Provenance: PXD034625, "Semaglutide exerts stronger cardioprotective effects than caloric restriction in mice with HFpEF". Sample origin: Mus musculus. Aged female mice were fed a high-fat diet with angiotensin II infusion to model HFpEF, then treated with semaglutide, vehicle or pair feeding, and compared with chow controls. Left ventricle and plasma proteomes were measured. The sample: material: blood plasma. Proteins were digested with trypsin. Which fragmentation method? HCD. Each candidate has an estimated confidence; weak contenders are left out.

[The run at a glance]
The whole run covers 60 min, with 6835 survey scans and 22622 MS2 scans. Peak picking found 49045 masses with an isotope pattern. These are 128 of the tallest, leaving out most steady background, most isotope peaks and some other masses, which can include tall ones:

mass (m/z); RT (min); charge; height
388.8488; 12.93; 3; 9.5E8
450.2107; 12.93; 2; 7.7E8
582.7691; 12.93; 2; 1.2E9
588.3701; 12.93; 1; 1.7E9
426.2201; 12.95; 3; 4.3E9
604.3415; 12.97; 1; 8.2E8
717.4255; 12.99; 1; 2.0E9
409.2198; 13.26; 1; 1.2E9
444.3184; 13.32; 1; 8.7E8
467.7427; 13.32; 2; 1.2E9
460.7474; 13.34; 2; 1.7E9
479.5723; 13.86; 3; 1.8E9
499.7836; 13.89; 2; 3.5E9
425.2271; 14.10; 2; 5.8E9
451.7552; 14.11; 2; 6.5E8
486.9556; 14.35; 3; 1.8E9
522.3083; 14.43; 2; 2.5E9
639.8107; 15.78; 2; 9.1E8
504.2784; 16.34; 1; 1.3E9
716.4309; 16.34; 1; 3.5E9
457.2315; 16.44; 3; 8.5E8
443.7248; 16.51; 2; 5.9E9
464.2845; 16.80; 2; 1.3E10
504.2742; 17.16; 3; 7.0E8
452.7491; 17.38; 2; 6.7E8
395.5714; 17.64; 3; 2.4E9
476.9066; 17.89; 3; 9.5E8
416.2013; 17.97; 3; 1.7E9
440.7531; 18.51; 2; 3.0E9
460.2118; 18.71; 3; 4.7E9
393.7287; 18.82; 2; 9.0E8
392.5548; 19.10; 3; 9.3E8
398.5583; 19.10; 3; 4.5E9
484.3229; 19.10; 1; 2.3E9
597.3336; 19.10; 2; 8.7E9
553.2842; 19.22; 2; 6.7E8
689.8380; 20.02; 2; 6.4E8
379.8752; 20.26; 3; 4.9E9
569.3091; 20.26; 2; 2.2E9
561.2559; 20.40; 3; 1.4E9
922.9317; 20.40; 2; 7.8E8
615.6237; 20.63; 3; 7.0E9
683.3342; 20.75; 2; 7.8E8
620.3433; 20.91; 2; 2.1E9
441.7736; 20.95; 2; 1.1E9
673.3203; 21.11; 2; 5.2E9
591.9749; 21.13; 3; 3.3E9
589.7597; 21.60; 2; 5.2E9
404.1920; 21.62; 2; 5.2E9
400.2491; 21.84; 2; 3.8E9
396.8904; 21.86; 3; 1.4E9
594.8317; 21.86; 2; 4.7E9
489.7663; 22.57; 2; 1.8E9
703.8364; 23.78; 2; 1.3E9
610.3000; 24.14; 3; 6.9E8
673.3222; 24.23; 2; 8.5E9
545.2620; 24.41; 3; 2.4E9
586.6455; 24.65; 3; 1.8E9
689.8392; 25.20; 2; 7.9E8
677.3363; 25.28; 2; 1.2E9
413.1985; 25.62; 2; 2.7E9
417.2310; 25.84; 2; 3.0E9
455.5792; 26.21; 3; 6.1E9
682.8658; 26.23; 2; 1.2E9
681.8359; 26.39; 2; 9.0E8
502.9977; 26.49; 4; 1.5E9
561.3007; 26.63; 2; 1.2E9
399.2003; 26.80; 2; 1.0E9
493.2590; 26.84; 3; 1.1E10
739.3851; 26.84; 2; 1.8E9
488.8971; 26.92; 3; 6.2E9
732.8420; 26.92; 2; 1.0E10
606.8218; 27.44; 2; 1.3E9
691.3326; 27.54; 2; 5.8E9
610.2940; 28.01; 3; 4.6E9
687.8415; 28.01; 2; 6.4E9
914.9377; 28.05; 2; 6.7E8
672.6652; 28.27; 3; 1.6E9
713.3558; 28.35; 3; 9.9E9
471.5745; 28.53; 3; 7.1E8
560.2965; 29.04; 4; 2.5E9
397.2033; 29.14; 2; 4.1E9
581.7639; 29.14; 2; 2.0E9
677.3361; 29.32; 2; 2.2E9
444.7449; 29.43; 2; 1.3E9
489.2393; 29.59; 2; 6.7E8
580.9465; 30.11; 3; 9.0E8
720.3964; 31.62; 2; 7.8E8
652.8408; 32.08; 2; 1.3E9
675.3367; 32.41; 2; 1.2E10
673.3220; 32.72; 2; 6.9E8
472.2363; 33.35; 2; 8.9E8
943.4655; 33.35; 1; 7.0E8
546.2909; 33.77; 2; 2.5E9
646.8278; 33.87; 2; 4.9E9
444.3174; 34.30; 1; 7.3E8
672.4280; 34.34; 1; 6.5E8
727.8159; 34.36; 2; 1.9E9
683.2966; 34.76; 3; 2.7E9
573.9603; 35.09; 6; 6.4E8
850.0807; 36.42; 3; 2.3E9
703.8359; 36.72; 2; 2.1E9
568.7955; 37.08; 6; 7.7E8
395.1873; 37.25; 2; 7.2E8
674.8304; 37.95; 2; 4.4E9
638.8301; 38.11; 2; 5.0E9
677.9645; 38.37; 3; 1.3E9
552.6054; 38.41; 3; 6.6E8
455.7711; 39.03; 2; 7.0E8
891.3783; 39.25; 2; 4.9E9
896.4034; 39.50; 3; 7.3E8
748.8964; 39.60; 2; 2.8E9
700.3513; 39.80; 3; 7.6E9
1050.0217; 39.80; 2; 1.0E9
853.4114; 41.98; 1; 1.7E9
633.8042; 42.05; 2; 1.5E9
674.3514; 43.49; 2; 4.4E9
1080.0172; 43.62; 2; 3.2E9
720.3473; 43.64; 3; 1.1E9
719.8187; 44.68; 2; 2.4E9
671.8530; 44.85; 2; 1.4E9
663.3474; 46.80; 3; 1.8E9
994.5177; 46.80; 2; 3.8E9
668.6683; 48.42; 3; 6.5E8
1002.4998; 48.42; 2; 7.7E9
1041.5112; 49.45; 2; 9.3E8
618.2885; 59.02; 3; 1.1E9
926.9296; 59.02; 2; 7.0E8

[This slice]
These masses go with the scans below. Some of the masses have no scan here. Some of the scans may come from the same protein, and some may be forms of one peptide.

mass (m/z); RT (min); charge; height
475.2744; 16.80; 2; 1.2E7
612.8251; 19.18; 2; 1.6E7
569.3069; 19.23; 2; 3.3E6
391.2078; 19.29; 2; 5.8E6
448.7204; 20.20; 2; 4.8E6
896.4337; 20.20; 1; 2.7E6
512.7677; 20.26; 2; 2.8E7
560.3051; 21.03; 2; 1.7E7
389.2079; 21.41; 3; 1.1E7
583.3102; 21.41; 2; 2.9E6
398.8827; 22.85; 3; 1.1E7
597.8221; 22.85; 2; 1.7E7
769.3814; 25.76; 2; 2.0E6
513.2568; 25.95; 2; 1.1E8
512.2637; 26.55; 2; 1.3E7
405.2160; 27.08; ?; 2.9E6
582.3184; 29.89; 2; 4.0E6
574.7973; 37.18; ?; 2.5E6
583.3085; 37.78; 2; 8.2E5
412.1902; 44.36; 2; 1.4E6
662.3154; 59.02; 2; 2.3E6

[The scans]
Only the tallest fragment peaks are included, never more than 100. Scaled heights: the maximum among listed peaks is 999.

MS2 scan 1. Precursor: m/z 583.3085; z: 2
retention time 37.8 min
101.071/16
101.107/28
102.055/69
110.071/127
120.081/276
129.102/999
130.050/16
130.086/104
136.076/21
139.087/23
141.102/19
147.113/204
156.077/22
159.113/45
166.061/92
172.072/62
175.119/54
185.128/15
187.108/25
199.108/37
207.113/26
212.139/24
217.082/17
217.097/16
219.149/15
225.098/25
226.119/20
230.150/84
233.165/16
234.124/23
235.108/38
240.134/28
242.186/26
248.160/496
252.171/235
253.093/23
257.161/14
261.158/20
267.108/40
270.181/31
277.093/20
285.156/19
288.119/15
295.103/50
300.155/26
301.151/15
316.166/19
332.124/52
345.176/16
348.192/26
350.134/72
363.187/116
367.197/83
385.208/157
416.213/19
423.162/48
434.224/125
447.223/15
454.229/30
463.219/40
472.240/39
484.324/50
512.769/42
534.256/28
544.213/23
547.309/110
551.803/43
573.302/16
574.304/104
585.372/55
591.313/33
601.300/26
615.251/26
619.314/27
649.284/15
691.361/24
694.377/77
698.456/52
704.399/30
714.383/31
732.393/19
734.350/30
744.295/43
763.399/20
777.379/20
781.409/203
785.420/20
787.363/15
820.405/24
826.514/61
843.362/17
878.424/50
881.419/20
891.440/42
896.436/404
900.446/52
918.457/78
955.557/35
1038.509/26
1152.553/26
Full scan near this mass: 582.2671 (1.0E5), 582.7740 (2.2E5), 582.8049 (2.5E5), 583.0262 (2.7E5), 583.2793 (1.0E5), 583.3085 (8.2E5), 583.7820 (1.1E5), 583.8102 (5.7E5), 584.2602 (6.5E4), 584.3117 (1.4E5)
Leading candidate: [Formyl]-LKDSFLADTK, probability 90%
Fragment assignments: 147.113: y1+ +K, 248.160: y2+ +T, 363.187: y3+ +D, 434.224: y4+ +A, 547.309: y5+ +L, 694.377: y6+ +F, 781.409: y7+ +S, 896.436: y8+ +D, 512.769: y9++ +K, 270.181: b2+ +[Formyl]-LK, 385.208: b3+ +D, 472.240: b4+ +S, 619.314: b5+ +F, 732.393: b6+ +L, 918.457: b8+ +AD, 129.102: y1-H2O+, 130.086: y1-NH3+, 230.150: y2-H2O+, 345.176: y3-H2O+, 416.213: y4-H2O+, 763.399: y7-H2O+, 878.424: y8-H2O+, 252.171: b2-H2O+, 367.197: b3-H2O+, 454.229: b4-H2O+, 601.300: b5-H2O+, 301.151: b5-H2O++, 714.383: b6-H2O+, 785.420: b7-H2O+, 900.446: b8-H2O+, 242.186: a2+, 591.313: a5+, 704.399: a6+, 574.304: p-H2O++, 185.128: int LA, 207.113: int SF-CO, 217.082: int DT, 217.097: int SF-H2O, 233.165: int FL-CO, 235.108: int SF, 261.158: int FL, 288.119: int ADT, 300.155: int LAD, 332.124: int DSF-H2O, 348.192: int SFL, 350.134: int DSF, 447.223: int FLAD, 463.219: int DSFL, 101.107: imm. K, 120.081: imm. F

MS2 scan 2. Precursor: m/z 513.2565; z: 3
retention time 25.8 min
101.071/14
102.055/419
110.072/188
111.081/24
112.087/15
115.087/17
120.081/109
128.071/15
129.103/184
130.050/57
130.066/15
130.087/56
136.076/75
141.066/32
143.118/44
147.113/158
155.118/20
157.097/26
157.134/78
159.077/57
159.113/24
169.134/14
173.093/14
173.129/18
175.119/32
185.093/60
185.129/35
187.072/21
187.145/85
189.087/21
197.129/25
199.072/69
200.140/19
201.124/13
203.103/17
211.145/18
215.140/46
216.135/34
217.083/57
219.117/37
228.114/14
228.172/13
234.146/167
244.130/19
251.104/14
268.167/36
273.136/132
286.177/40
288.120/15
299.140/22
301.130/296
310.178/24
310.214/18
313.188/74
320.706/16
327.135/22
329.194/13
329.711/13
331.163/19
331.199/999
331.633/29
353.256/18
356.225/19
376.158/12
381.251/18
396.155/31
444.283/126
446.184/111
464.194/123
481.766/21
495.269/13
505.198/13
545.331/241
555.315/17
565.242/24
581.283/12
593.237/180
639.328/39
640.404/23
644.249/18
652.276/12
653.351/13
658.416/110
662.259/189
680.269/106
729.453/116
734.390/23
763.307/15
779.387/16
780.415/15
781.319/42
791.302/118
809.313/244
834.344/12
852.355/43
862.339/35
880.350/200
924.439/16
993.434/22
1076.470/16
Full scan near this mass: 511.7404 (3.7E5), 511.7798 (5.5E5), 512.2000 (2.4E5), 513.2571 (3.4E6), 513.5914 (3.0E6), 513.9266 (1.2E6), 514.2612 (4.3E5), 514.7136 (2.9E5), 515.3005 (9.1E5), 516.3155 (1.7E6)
Leading candidate: HYYESEALTIPSK, probability 99%
Fragment assignments: 147.113: y1+ +K, 234.146: y2+ +S, 331.199: y3+ +P, 444.283: y4+ +I, 545.331: y5+ +T, 658.416: y6+ +L, 329.711: y6++, 729.453: y7+ +A, 301.130: b2+ +HY, 464.194: b3+ +Y, 593.237: b4+ +E, 680.269: b5+ +S, 809.313: b6+ +E, 880.350: b7+ +A, 993.434: b8+ +L, 129.103: y1-H2O+, 130.087: y1-NH3+, 216.135: y2-H2O+, 313.188: y3-H2O+, 157.097: y3-H2O++, 640.404: y6-H2O+, 320.706: y6-H2O++, 356.225: y7-H2O++, 446.184: b3-H2O+, 288.120: b4-H2O++, 662.259: b5-H2O+, 331.633: b5-H2O++, 791.302: b6-H2O+, 396.155: b6-H2O++, 862.339: b7-H2O+, 1076.470: b9-H2O+, 273.136: a2+, 565.242: a4+, 652.276: a5+, 781.319: a6+, 852.355: a7+, 157.134: int AL-CO, 185.093: int PS, 185.129: int AL, 187.145: int LT-CO, 189.087: int ES-CO, 197.129: int LT-H2O, 199.072: int ES-H2O, 211.145: int IP, 215.140: int LT, 217.083: int ES, 268.167: int ALT-H2O, 286.177: int ALT, 299.140: int YY-CO, 327.135: int YY, 102.055: imm. E, 110.072: imm. H, 136.076: imm. Y

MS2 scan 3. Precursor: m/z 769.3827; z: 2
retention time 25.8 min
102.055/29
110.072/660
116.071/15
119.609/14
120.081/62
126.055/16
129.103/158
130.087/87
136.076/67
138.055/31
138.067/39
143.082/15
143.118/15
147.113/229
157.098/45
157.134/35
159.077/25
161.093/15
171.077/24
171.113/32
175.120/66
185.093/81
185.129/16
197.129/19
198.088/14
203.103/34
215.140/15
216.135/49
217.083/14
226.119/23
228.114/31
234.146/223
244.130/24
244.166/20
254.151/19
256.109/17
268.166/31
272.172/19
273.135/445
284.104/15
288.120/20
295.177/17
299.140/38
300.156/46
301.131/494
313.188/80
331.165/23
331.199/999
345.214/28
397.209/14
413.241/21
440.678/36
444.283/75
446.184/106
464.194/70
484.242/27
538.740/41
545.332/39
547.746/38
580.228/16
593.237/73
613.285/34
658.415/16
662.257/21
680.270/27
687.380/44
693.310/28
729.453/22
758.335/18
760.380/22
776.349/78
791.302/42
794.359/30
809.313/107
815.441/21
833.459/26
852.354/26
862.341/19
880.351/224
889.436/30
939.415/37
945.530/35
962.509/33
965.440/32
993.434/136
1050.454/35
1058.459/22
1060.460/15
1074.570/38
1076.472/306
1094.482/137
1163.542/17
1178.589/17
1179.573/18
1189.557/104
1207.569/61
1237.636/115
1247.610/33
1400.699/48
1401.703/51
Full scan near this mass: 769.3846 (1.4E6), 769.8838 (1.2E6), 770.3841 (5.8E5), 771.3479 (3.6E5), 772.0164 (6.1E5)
Same neutral mass as scan 2, at another charge and at about the same time. The peaks in common include scan 2's b8+, y1+, y2+, y3+, y4+, y5+, y6+ and y7+.
Leading candidate: HYYESEALTIPSK, probability 99%
Fragment assignments: 147.113: y1+ +K, 234.146: y2+ +S, 331.199: y3+ +P, 444.283: y4+ +I, 545.332: y5+ +T, 658.415: y6+ +L, 729.453: y7+ +A, 945.530: y9+ +SE, 1074.570: y10+ +E, 1237.636: y11+ +Y, 1400.699: y12+ +Y, 301.131: b2+ +HY, 464.194: b3+ +Y, 593.237: b4+ +E, 680.270: b5+ +S, 809.313: b6+ +E, 880.351: b7+ +A, 440.678: b7++, 993.434: b8+ +L, 1094.482: b9+ +T, 547.746: b9++, 1207.569: b10+ +I, 129.103: y1-H2O+, 130.087: y1-NH3+, 216.135: y2-H2O+, 313.188: y3-H2O+, 446.184: b3-H2O+, 662.257: b5-H2O+, 791.302: b6-H2O+, 862.341: b7-H2O+, 1076.472: b9-H2O+, 538.740: b9-H2O++, 1189.557: b10-H2O+, 273.135: a2+, 852.354: a7+, 965.440: a8+, 1179.573: a10+, 760.380: p-H2O++, 157.098: int PS-CO, 157.134: int AL-CO, 185.093: int PS, 185.129: int AL, 197.129: int LT-H2O, 215.140: int LT, 217.083: int ES, 288.120: int SEA, 102.055: imm. E, 110.072: imm. H, 136.076: imm. Y, 1401.703: y12+ 13C

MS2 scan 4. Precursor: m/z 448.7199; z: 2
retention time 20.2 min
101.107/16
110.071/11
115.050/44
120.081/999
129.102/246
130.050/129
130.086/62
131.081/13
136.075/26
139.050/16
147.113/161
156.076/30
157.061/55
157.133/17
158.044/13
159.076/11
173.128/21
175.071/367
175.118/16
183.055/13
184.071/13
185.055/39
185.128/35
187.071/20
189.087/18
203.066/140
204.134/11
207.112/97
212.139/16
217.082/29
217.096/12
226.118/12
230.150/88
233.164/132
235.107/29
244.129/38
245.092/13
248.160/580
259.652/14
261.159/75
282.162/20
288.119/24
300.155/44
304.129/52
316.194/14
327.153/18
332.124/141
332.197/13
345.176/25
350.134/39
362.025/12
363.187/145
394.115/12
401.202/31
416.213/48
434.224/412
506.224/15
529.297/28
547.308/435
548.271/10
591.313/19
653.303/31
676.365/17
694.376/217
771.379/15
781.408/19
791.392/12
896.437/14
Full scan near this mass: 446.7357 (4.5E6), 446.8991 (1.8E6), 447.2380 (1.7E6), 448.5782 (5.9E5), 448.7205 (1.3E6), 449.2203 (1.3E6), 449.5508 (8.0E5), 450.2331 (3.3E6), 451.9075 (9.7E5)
Compared with scan 1, this peptide measures about 269.18 Da lighter. Recurring here: scan 1's y1+, y2+, y3+, y4+, y5+, y6+ and y7+. Moved by the same mass: scan 1's b4+ to 203.066 (b2+ here), b5+ to 350.134 (b3+ here).
Leading candidate: DSFLADTK, probability 99%
Fragment assignments: 147.113: y1+ +K, 248.160: y2+ +T, 363.187: y3+ +D, 434.224: y4+ +A, 547.308: y5+ +L, 694.376: y6+ +F, 781.408: y7+ +S, 203.066: b2+ +DS, 350.134: b3+ +F, 129.102: y1-H2O+, 130.086: y1-NH3+, 230.150: y2-H2O+, 345.176: y3-H2O+, 416.213: y4-H2O+, 529.297: y5-H2O+, 676.365: y6-H2O+, 185.055: b2-H2O+, 332.124: b3-H2O+, 175.071: a2+, 896.437: p+, 157.133: int LA-CO, 159.076: int AD-CO, 185.128: int LA, 187.071: int AD, 189.087: int DT-CO, 207.112: int SF-CO, 217.082: int DT, 217.096: int SF-H2O, 233.164: int FL-CO, 235.107: int SF, 261.159: int FL, 288.119: int ADT, 300.155: int LAD, 332.197: int FLA, 401.202: int LADT, 101.107: imm. K, 120.081: imm. F

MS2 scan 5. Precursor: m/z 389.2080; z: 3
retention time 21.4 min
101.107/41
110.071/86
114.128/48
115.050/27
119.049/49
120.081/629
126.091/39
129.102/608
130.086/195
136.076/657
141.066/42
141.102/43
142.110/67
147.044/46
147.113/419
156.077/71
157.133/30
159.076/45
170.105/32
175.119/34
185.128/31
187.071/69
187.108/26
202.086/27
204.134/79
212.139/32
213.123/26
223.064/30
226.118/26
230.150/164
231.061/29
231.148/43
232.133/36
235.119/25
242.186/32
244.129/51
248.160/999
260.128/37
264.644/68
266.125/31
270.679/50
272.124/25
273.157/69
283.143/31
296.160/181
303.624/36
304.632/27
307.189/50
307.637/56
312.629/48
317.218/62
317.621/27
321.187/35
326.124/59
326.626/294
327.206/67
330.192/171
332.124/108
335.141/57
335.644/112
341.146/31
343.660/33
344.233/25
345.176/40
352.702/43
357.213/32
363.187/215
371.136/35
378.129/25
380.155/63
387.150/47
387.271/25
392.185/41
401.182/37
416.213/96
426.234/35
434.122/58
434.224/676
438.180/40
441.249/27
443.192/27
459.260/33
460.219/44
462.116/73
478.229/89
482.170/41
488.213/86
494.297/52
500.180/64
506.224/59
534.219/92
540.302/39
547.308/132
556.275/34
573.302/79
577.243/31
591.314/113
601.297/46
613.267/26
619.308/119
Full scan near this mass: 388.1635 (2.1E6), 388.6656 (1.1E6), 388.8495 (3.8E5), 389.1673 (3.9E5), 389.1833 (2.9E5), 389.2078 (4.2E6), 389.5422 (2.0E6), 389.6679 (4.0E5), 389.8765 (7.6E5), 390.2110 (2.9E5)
The same neutral mass as scan 1, in a different charge state, but 16 min earlier. A modification may sit on another residue here, which would move the fragments between the two sites. Shared peaks include that scan's b5+, y1+, y2+, y3+, y4+ and y5+.
Leading candidate: LKDS[Formyl]FLADTK, probability 70%; [Formyl]-LKDSFLADTK, probability 5%; another sequence or form, probability 25%
The fragments leave the site open.
Fragment assignments for the leading candidate: 147.113: y1+ +K, 248.160: y2+ +T, 363.187: y3+ +D, 434.224: y4+ +A, 547.308: y5+ +L, 242.186: b2+ +LK, 357.213: b3+ +D, 619.308: b5+ +S[Formyl]F, 129.102: y1-H2O+, 130.086: y1-NH3+, 230.150: y2-H2O+, 345.176: y3-H2O+, 416.213: y4-H2O+, 170.105: b3-H2O++, 601.297: b5-H2O+, 591.314: a5+, 157.133: int LA-CO, 159.076: int AD-CO, 185.128: int LA, 187.071: int AD, 231.061: int DS[Formyl], 244.129: int KD, 378.129: int DS[Formyl]F, 506.224: int KDS[Formyl]F, 101.107: imm. K, 120.081: imm. F

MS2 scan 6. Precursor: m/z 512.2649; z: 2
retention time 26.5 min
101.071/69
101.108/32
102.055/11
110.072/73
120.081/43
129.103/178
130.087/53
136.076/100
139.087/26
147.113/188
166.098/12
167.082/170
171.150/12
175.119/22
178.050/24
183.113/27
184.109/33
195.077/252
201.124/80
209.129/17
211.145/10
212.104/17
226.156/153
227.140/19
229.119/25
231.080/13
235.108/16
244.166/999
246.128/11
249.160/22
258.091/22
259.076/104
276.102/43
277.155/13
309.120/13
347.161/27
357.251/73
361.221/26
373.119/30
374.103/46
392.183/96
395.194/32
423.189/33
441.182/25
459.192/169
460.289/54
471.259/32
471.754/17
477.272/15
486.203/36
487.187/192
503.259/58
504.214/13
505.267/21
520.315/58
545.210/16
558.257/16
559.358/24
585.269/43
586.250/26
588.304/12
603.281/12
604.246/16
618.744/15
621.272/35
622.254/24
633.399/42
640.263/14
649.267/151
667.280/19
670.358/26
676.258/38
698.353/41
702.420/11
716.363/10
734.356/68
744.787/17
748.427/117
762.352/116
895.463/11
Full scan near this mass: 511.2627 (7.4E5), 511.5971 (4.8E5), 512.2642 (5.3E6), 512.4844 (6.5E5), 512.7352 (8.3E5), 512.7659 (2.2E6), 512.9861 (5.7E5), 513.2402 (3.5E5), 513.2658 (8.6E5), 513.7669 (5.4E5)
Leading candidate: QM[Oxidation]N[Deamidated]LYIPK, probability 99%
Fragment assignments: 147.113: y1+ +K, 244.166: y2+ +P, 357.251: y3+ +I, 520.315: y4+ +Y, 633.399: y5+ +L, 748.427: y6+ +N[Deamidated], 895.463: y7+ +M[Oxidation], 276.102: b2+ +QM[Oxidation], 504.214: b4+ +N[Deamidated]L, 667.280: b5+ +Y, 129.103: y1-H2O+, 130.087: y1-NH3+, 226.156: y2-H2O+, 227.140: y2-NH3+, 212.104: b2-CH4SO+, 258.091: b2-H2O+, 259.076: b2-NH3+, 373.119: b3-H2O+, 374.103: b3-NH3+, 486.203: b4-H2O+, 487.187: b4-NH3+, 603.281: b5-CH4SO+, 649.267: b5-H2O+, 716.363: b6-CH4SO+, 762.352: b6-H2O+, 101.071: a1+, 503.259: p-H2O++, 201.124: int N[Deamidated]L-CO, 211.145: int IP, 229.119: int N[Deamidated]L, 249.160: int LY-CO, 277.155: int LY, 392.183: int N[Deamidated]LY, 505.267: int N[Deamidated]LYI, 101.108: imm. K, 136.076: imm. Y

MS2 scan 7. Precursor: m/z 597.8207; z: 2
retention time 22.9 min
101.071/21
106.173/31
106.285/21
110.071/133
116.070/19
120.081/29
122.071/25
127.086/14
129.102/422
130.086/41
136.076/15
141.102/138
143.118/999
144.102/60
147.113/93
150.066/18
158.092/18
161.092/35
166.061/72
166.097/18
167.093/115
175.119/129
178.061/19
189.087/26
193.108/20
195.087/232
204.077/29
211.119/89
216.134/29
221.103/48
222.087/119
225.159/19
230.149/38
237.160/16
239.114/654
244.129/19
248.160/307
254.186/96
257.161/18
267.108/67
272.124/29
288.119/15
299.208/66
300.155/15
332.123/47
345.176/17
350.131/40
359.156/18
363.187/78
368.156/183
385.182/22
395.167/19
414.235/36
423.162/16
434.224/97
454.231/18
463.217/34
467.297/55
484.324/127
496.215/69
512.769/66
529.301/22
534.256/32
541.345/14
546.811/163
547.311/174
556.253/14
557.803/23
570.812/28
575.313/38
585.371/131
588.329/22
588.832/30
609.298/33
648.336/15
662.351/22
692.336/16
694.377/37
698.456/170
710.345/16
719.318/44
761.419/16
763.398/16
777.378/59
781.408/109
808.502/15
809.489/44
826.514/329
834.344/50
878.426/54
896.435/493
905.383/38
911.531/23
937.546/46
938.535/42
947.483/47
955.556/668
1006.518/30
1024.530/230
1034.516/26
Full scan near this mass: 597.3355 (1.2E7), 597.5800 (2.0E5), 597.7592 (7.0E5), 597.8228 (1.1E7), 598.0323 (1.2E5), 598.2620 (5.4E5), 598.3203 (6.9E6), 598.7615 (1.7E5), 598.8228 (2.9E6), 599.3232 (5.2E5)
Against scan 1, this peptide measures about 29.02 Da heavier. Recurring here: that scan's y2+, y3+, y4+, y5+, y6+, y7+, y8+ and y9++. Moved by the same mass: that scan's b2+ to 299.208, b3+ to 414.235, b5+ to 648.336, b6+ to 761.419, b8+ to 947.483.
Leading candidate: [Carbamidomethyl]-LKDSFLADTK, probability 85%; another sequence or form, probability 15%
Fragment assignments: 147.113: y1+ +K, 248.160: y2+ +T, 363.187: y3+ +D, 434.224: y4+ +A, 547.311: y5+ +L, 694.377: y6+ +F, 781.408: y7+ +S, 896.435: y8+ +D, 1024.530: y9+ +K, 512.769: y9++, 299.208: b2+ +[Carbamidomethyl]-LK, 414.235: b3+ +D, 648.336: b5+ +SF, 761.419: b6+ +L, 947.483: b8+ +AD, 129.102: y1-H2O+, 130.086: y1-NH3+, 230.149: y2-H2O+, 345.176: y3-H2O+, 529.301: y5-H2O+, 763.398: y7-H2O+, 878.426: y8-H2O+, 1006.518: y9-H2O+, 143.118: a1+, 288.119: int ADT, 300.155: int LAD, 463.217: int DSFL, 120.081: imm. F

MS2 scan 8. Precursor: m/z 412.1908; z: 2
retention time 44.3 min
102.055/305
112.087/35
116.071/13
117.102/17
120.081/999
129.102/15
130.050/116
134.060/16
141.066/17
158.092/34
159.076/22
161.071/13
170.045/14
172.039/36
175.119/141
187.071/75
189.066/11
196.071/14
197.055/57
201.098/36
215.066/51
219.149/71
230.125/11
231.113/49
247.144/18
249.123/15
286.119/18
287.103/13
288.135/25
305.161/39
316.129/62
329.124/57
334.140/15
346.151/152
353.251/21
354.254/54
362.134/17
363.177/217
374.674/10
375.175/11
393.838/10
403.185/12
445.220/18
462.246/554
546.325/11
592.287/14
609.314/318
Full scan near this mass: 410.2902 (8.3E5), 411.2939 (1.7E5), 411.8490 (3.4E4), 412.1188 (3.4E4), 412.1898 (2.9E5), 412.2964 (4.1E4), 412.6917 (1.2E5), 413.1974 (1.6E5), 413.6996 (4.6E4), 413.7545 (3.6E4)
Leading candidate: none found

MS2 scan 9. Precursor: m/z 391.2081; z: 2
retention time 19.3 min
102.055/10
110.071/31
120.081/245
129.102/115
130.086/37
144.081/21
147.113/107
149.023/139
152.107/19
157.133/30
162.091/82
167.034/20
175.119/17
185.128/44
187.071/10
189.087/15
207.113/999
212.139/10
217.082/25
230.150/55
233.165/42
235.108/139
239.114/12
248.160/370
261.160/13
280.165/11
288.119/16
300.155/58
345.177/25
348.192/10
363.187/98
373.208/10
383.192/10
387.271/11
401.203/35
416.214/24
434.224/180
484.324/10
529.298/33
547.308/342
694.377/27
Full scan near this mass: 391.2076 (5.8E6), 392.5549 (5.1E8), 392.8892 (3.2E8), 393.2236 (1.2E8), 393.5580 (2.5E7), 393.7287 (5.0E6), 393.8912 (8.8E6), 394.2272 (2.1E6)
Compared with scan 4, the neutral mass is about 115.02 Da lighter. The peaks in common include scan 4's y1+, y2+, y3+, y4+, y5+ and y6+. Shifted by that mass: that scan's b3+ to 235.108 (b2+ here).
Leading candidate: SFLADTK, probability 99%
Fragment assignments: 147.113: y1+ +K, 248.160: y2+ +T, 363.187: y3+ +D, 434.224: y4+ +A, 547.308: y5+ +L, 694.377: y6+ +F, 235.108: b2+ +SF, 348.192: b3+ +L, 129.102: y1-H2O+, 130.086: y1-NH3+, 230.150: y2-H2O+, 345.177: y3-H2O+, 416.214: y4-H2O+, 529.298: y5-H2O+, 207.113: a2+, 157.133: int LA-CO, 185.128: int LA, 187.071: int AD, 189.087: int DT-CO, 217.082: int DT, 233.165: int FL-CO, 261.160: int FL, 288.119: int ADT, 300.155: int LAD, 401.203: int LADT, 120.081: imm. F

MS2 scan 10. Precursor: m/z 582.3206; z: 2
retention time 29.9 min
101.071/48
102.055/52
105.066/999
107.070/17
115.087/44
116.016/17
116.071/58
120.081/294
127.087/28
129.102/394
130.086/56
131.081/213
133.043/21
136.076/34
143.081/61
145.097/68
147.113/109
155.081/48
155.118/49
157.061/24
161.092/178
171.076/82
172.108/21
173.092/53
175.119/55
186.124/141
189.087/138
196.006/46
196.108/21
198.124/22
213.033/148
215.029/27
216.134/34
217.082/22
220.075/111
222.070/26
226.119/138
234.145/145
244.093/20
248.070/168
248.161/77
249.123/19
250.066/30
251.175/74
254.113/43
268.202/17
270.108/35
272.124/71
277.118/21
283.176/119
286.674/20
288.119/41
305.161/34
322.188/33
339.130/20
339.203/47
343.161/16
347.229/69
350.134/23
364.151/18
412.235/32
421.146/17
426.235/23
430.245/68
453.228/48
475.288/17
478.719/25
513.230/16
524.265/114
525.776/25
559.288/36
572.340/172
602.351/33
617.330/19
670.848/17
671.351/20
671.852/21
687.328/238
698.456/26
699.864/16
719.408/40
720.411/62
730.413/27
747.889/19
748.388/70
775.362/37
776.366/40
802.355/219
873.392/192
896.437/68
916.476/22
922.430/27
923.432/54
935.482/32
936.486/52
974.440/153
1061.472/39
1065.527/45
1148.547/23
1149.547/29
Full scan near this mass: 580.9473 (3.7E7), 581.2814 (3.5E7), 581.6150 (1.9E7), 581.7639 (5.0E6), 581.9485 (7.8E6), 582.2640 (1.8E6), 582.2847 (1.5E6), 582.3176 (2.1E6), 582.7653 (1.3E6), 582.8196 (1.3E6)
Leading candidate: [Delta:H(2)C(2)]-LKDSFLADTK, probability 35%; another sequence or form, probability 65%
Fragment assignments: 147.113: y1+ +K, 248.161: y2+ +T, 896.437: y8+, 268.202: b2+ +[Delta:H(2)C(2)]-LK, 617.330: b5+ +DSF, 730.413: b6+ +L, 916.476: b8+ +AD, 129.102: y1-H2O+, 130.086: y1-NH3+, 251.175: b2-NH3+, 120.081: imm. F

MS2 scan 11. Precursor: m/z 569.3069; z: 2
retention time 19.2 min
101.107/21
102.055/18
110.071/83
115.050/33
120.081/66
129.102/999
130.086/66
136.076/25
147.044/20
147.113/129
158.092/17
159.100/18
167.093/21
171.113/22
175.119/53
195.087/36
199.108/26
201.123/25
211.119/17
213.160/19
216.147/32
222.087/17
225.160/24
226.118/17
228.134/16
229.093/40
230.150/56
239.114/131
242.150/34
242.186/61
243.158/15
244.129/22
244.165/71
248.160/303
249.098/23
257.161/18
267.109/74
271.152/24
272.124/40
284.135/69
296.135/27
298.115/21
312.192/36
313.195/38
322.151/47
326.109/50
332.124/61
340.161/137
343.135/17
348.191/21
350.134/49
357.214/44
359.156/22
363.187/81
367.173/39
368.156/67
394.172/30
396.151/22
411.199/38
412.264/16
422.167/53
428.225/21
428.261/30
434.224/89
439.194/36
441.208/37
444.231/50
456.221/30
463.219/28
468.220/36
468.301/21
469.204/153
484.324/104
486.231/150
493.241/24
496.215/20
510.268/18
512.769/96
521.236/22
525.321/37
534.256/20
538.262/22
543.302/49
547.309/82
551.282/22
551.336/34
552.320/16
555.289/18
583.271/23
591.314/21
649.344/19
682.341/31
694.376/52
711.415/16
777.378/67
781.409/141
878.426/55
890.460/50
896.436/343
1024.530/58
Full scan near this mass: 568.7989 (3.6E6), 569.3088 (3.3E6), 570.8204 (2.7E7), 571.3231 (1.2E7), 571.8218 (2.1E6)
Compared with scan 7, the neutral mass is about 57.03 Da lighter. Shared peaks include that scan's y3+, y4+, y5+, y6+, y7+, y8+, y9+ and y9++. Moved by the same mass: that scan's b2+ to 242.186, b3+ to 357.214, b5+ to 591.314, b8+ to 890.460.
Leading candidate: LKDSFLADTK, probability 90%
Fragment assignments: 147.113: y1+ +K, 248.160: y2+ +T, 363.187: y3+ +D, 434.224: y4+ +A, 547.309: y5+ +L, 694.376: y6+ +F, 781.409: y7+ +S, 896.436: y8+ +D, 1024.530: y9+ +K, 512.769: y9++, 242.186: b2+ +LK, 357.214: b3+ +D, 591.314: b5+ +SF, 890.460: b8+ +LAD, 129.102: y1-H2O+, 130.086: y1-NH3+, 230.150: y2-H2O+, 878.426: y8-H2O+, 225.160: b2-NH3+, 332.124: int DSF-H2O, 348.191: int SFL, 350.134: int DSF, 463.219: int DSFL, 101.107: imm. K, 120.081: imm. F

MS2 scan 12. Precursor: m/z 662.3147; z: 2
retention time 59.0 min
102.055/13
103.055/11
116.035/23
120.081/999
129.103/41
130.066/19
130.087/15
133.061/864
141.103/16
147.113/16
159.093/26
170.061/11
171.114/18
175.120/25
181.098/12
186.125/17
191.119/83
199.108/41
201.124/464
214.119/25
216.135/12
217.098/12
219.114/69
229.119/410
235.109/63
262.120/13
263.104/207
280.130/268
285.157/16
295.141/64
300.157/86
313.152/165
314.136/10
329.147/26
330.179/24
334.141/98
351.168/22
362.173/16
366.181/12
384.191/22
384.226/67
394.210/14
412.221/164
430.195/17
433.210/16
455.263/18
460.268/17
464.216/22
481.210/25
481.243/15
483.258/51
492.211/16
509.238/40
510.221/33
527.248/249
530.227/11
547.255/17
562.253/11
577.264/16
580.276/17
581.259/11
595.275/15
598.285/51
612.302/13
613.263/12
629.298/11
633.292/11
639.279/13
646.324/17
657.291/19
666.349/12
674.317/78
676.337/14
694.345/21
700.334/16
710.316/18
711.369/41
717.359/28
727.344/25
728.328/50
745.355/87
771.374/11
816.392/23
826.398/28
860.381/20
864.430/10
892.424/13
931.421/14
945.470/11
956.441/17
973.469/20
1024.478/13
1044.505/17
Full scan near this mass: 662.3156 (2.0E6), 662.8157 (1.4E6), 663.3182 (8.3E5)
Leading candidate: DLAPTNVDFAFN, probability 99%
Fragment assignments: 133.061: y1+ +N, 280.130: y2+ +F, 351.168: y3+ +A, 613.263: y5+ +DF, 1024.478: y9+, 229.119: b2+ +DL, 300.157: b3+ +A, 612.302: b6+ +PTN, 711.369: b7+ +V, 826.398: b8+ +D, 973.469: b9+ +F, 1044.505: b10+ +A, 116.035: y1-NH3+, 262.120: y2-H2O+, 263.104: y2-NH3+, 334.141: y3-NH3+, 481.210: y4-NH3+, 595.275: b6-NH3+, 694.345: b7-NH3+, 956.441: b9-NH3+, 201.124: a2+, 945.470: a9+, 171.114: int PT-CO, 181.098: int PT-H2O, 186.125: int NV-CO, 191.119: int FA-CO, 199.108: int PT, 214.119: int NV, 219.114: int FA, 295.141: int PTN-H2O, 313.152: int PTN, 329.147: int NVD, 362.173: int VDF, 366.181: int FAF, 384.191: int APTN, 412.221: int PTNV, 430.195: int TNVD, 433.210: int VDFA, 527.248: int PTNVD, 674.317: int PTNVDF, 120.081: imm. F

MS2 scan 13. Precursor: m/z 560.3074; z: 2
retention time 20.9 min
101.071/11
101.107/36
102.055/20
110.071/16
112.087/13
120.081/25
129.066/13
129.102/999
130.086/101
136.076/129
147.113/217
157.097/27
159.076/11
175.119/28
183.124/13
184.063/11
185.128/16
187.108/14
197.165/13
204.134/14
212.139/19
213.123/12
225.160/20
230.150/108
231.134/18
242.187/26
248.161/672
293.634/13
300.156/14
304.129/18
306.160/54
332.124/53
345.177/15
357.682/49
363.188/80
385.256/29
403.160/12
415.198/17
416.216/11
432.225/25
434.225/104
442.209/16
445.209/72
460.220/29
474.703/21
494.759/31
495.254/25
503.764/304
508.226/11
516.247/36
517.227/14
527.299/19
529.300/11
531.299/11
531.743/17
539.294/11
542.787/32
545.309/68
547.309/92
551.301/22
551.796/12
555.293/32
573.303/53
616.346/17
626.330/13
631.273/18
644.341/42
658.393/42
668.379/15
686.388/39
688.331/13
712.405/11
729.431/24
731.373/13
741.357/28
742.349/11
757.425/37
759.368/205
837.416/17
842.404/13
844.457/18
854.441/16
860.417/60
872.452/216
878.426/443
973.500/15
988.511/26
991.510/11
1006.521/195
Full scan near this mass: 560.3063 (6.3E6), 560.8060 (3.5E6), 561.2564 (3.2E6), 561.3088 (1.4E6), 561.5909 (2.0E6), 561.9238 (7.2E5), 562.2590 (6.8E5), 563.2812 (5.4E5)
Compared with scan 11, this peptide measures about 18.00 Da lighter. Shared peaks include that scan's b2+, y1+, y2+, y3+, y4+ and y5+. Moved by the same mass, divided by the ion's charge: that scan's b5+ to 573.303, b8+ to 872.452, y8+ to 878.426, y9+ to 1006.521, y9++ to 503.764.
Leading candidate: LKD[Dehydrated]SFLADTK, probability 55%; LKDS[Dehydrated]FLADTK, probability 30%
The fragments leave the site open.
Fragment assignments for the leading candidate: 147.113: y1+ +K, 248.161: y2+ +T, 363.188: y3+ +D, 434.225: y4+ +A, 547.309: y5+ +L, 878.426: y8+ +D[Dehydrated]SF, 1006.521: y9+ +K, 503.764: y9++, 242.187: b2+ +LK, 573.303: b5+ +D[Dehydrated]SF, 686.388: b6+ +L, 757.425: b7+ +A, 872.452: b8+ +D, 973.500: b9+ +T, 129.102: y1-H2O+, 130.086: y1-NH3+, 230.150: y2-H2O+, 231.134: y2-NH3+, 345.177: y3-H2O+, 416.216: y4-H2O+, 529.300: y5-H2O+, 860.417: y8-H2O+, 988.511: y9-H2O+, 494.759: y9-H2O++, 495.254: y9-NH3++, 225.160: b2-NH3+, 555.293: b5-H2O+, 668.379: b6-H2O+, 854.441: b8-H2O+, 545.309: a5+, 658.393: a6+, 729.431: a7+, 844.457: a8+, 551.301: p-H2O++, 551.796: p-NH3++, 185.128: int LA, 300.156: int LAD, 332.124: int D[Dehydrated]SF, 445.209: int D[Dehydrated]SFL, 460.220: int KD[Dehydrated]SF, 101.107: imm. K, 120.081: imm. F

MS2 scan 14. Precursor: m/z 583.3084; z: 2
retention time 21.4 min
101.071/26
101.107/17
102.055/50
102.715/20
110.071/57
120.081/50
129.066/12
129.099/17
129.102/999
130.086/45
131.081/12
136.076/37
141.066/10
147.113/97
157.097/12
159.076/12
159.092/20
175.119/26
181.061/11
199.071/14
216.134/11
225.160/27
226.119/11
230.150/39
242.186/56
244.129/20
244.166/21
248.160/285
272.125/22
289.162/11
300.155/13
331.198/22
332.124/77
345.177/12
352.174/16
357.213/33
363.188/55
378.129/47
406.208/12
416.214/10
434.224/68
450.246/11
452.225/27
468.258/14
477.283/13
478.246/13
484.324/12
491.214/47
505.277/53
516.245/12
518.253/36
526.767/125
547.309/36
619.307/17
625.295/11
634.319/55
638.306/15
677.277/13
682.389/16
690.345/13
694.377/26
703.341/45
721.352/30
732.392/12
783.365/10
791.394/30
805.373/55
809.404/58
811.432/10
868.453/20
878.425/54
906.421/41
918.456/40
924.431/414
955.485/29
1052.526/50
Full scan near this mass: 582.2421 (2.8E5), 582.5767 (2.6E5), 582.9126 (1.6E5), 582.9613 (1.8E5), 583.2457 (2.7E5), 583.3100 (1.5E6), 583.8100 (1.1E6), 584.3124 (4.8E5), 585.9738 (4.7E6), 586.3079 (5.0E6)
The same precursor as scan 1, but 16 min earlier. A modification may sit on another residue here, which would move the fragments between the two sites. Recurring here: that scan's b6+, b8+, y1+, y2+, y3+, y4+, y5+ and y6+.
Leading candidate: LKDS[Formyl]FLADTK, probability 90%
Fragment assignments: 147.113: y1+ +K, 248.160: y2+ +T, 363.188: y3+ +D, 434.224: y4+ +A, 547.309: y5+ +L, 694.377: y6+ +F, 809.404: y7+ +S[Formyl], 924.431: y8+ +D, 1052.526: y9+ +K, 526.767: y9++, 242.186: b2+ +LK, 357.213: b3+ +D, 619.307: b5+ +S[Formyl]F, 732.392: b6+ +L, 918.456: b8+ +AD, 129.102: y1-H2O+, 130.086: y1-NH3+, 230.150: y2-H2O+, 345.177: y3-H2O+, 416.214: y4-H2O+, 791.394: y7-H2O+, 906.421: y8-H2O+, 518.253: y9-NH3++, 225.160: b2-NH3+, 216.134: int KD-CO, 244.129: int KD, 300.155: int LAD, 378.129: int DS[Formyl]F, 491.214: int DS[Formyl]FL, 101.107: imm. K, 120.081: imm. F

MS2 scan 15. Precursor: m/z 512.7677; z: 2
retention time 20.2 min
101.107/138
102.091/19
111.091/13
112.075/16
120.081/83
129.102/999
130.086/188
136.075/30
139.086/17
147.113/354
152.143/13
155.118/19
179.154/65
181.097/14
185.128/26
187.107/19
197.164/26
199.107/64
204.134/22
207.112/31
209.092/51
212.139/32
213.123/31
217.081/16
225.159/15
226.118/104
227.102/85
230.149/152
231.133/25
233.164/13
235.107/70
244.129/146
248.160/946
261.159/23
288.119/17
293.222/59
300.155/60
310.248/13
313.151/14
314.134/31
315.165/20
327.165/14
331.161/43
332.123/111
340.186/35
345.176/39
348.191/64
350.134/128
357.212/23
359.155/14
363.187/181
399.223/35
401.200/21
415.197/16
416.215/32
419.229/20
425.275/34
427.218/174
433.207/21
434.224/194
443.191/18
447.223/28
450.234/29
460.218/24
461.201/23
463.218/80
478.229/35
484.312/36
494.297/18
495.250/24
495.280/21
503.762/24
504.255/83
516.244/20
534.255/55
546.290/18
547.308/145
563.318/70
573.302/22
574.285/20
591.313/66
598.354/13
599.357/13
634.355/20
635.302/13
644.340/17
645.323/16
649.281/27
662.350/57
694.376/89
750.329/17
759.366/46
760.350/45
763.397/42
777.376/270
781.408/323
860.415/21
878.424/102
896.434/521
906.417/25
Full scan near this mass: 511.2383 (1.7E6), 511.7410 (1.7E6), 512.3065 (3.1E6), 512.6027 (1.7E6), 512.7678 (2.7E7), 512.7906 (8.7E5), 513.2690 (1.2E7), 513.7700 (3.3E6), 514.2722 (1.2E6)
Against scan 11, this peptide measures about 113.08 Da lighter. The peaks in common include that scan's y1+, y2+, y3+, y4+, y5+, y6+, y7+ and y8+. Shifted by that mass: scan 11's b3+ to 244.129 (b2+ here), b5+ to 478.229 (b4+ here), b8+ to 777.376 (b7+ here).
Leading candidate: KDSFLADTK, probability 99%
Fragment assignments: 147.113: y1+ +K, 248.160: y2+ +T, 363.187: y3+ +D, 434.224: y4+ +A, 547.308: y5+ +L, 694.376: y6+ +F, 781.408: y7+ +S, 896.434: y8+ +D, 244.129: b2+ +KD, 331.161: b3+ +S, 478.229: b4+ +F, 591.313: b5+ +L, 662.350: b6+ +A, 777.376: b7+ +D, 878.424: b8+ +T, 129.102: y1-H2O+, 130.086: y1-NH3+, 230.149: y2-H2O+, 231.133: y2-NH3+, 345.176: y3-H2O+, 416.215: y4-H2O+, 763.397: y7-H2O+, 226.118: b2-H2O+, 227.102: b2-NH3+, 313.151: b3-H2O+, 314.134: b3-NH3+, 460.218: b4-H2O+, 461.201: b4-NH3+, 573.302: b5-H2O+, 574.285: b5-NH3+, 644.340: b6-H2O+, 645.323: b6-NH3+, 759.366: b7-H2O+, 760.350: b7-NH3+, 860.415: b8-H2O+, 101.107: a1+, 450.234: a4+, 563.318: a5+, 634.355: a6+, 503.762: p-H2O++, 504.255: p-NH3++, 185.128: int LA, 207.112: int SF-CO, 217.081: int DT, 233.164: int FL-CO, 235.107: int SF, 261.159: int FL, 288.119: int ADT, 300.155: int LAD, 332.123: int DSF-H2O, 348.191: int SFL, 350.134: int DSF, 401.200: int LADT, 419.229: int SFLA, 447.223: int FLAD, 463.218: int DSFL, 120.081: imm. F

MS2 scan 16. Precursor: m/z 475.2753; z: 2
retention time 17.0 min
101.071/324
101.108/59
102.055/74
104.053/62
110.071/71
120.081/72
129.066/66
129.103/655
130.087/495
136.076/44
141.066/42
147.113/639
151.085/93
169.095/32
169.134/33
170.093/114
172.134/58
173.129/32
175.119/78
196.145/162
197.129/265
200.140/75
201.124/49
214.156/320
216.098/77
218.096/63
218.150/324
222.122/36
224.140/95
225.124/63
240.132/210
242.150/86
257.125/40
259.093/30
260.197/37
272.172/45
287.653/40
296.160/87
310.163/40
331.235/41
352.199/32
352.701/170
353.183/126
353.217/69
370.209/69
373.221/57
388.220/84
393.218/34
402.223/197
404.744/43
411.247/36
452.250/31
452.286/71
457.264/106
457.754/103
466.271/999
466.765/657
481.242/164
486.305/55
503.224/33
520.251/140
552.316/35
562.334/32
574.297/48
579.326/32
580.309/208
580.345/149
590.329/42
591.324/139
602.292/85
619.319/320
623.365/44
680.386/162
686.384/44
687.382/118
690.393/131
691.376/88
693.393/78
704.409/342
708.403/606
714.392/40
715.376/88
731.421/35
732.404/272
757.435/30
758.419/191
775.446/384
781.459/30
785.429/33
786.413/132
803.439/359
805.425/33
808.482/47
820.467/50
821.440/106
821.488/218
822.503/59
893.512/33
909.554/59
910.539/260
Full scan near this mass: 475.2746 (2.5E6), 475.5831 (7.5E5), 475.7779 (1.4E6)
Leading candidate: KVM[Dioxidation]DILAK, probability 30%; another sequence or form, probability 70%
Fragment assignments: 147.113: y1+ +K, 218.150: y2+ +A, 331.235: y3+ +L, 821.440: y7+, 619.319: b5+, 310.163: b5++, 732.404: b6+ +L, 803.439: b7+ +A, 402.223: b7++, 129.103: y1-H2O+, 130.087: y1-NH3+, 200.140: y2-H2O+, 201.124: y2-NH3+, 353.183: y6-NH3++, 602.292: b5-NH3+, 714.392: b6-H2O+, 715.376: b6-NH3+, 785.429: b7-H2O+, 786.413: b7-NH3+, 393.218: b7-H2O++, 101.108: a1+, 591.324: a5+, 704.409: a6+, 775.446: a7+, 466.271: p-H2O++, 466.765: p-NH3++, 104.053: imm. M

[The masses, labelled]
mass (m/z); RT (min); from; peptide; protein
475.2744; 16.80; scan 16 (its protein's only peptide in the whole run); KVM[Dioxidation]DILAK (only a guess); Mageb6b2, if the peptide is right (rests on one peptide)
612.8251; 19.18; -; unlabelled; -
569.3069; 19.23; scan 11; LKDSFLADTK; Serpina6
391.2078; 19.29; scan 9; SFLADTK; Serpina6
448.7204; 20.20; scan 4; DSFLADTK; Serpina6
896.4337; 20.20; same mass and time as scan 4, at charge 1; DSFLADTK; Serpina6
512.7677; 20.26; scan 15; KDSFLADTK; Serpina6
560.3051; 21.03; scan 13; LKD[Dehydrated]SFLADTK (site uncertain); Serpina6
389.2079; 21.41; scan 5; LKDS[Formyl]FLADTK (uncertain); Serpina6, if the peptide is right
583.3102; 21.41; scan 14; LKDS[Formyl]FLADTK; Serpina6
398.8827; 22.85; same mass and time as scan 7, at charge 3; [Carbamidomethyl]-LKDSFLADTK; Serpina6
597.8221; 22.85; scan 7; [Carbamidomethyl]-LKDSFLADTK; Serpina6
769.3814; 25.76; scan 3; HYYESEALTIPSK; Serpina6
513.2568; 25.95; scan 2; HYYESEALTIPSK; Serpina6
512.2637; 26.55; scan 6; QM[Oxidation]N[Deamidated]LYIPK; Serpina6
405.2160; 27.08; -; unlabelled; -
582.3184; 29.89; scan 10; [Delta:H(2)C(2)]-LKDSFLADTK (only a guess); Serpina6, if the peptide is right
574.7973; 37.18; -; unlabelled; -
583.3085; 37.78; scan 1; [Formyl]-LKDSFLADTK; Serpina6
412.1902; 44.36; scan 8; unlabelled; -
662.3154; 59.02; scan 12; DLAPTNVDFAFN; Serpina6

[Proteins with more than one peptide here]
- Scans 1, 2, 3, 4, 6, 7, 9, 11, 12, 13, 14 and 15: 7 peptides of Corticosteroid-binding globulin (Serpina6, Q06770). These scans cover residues 33-44, 132-154 and 289-296 of its 397 residues. Scans 5 and 10 may belong here too.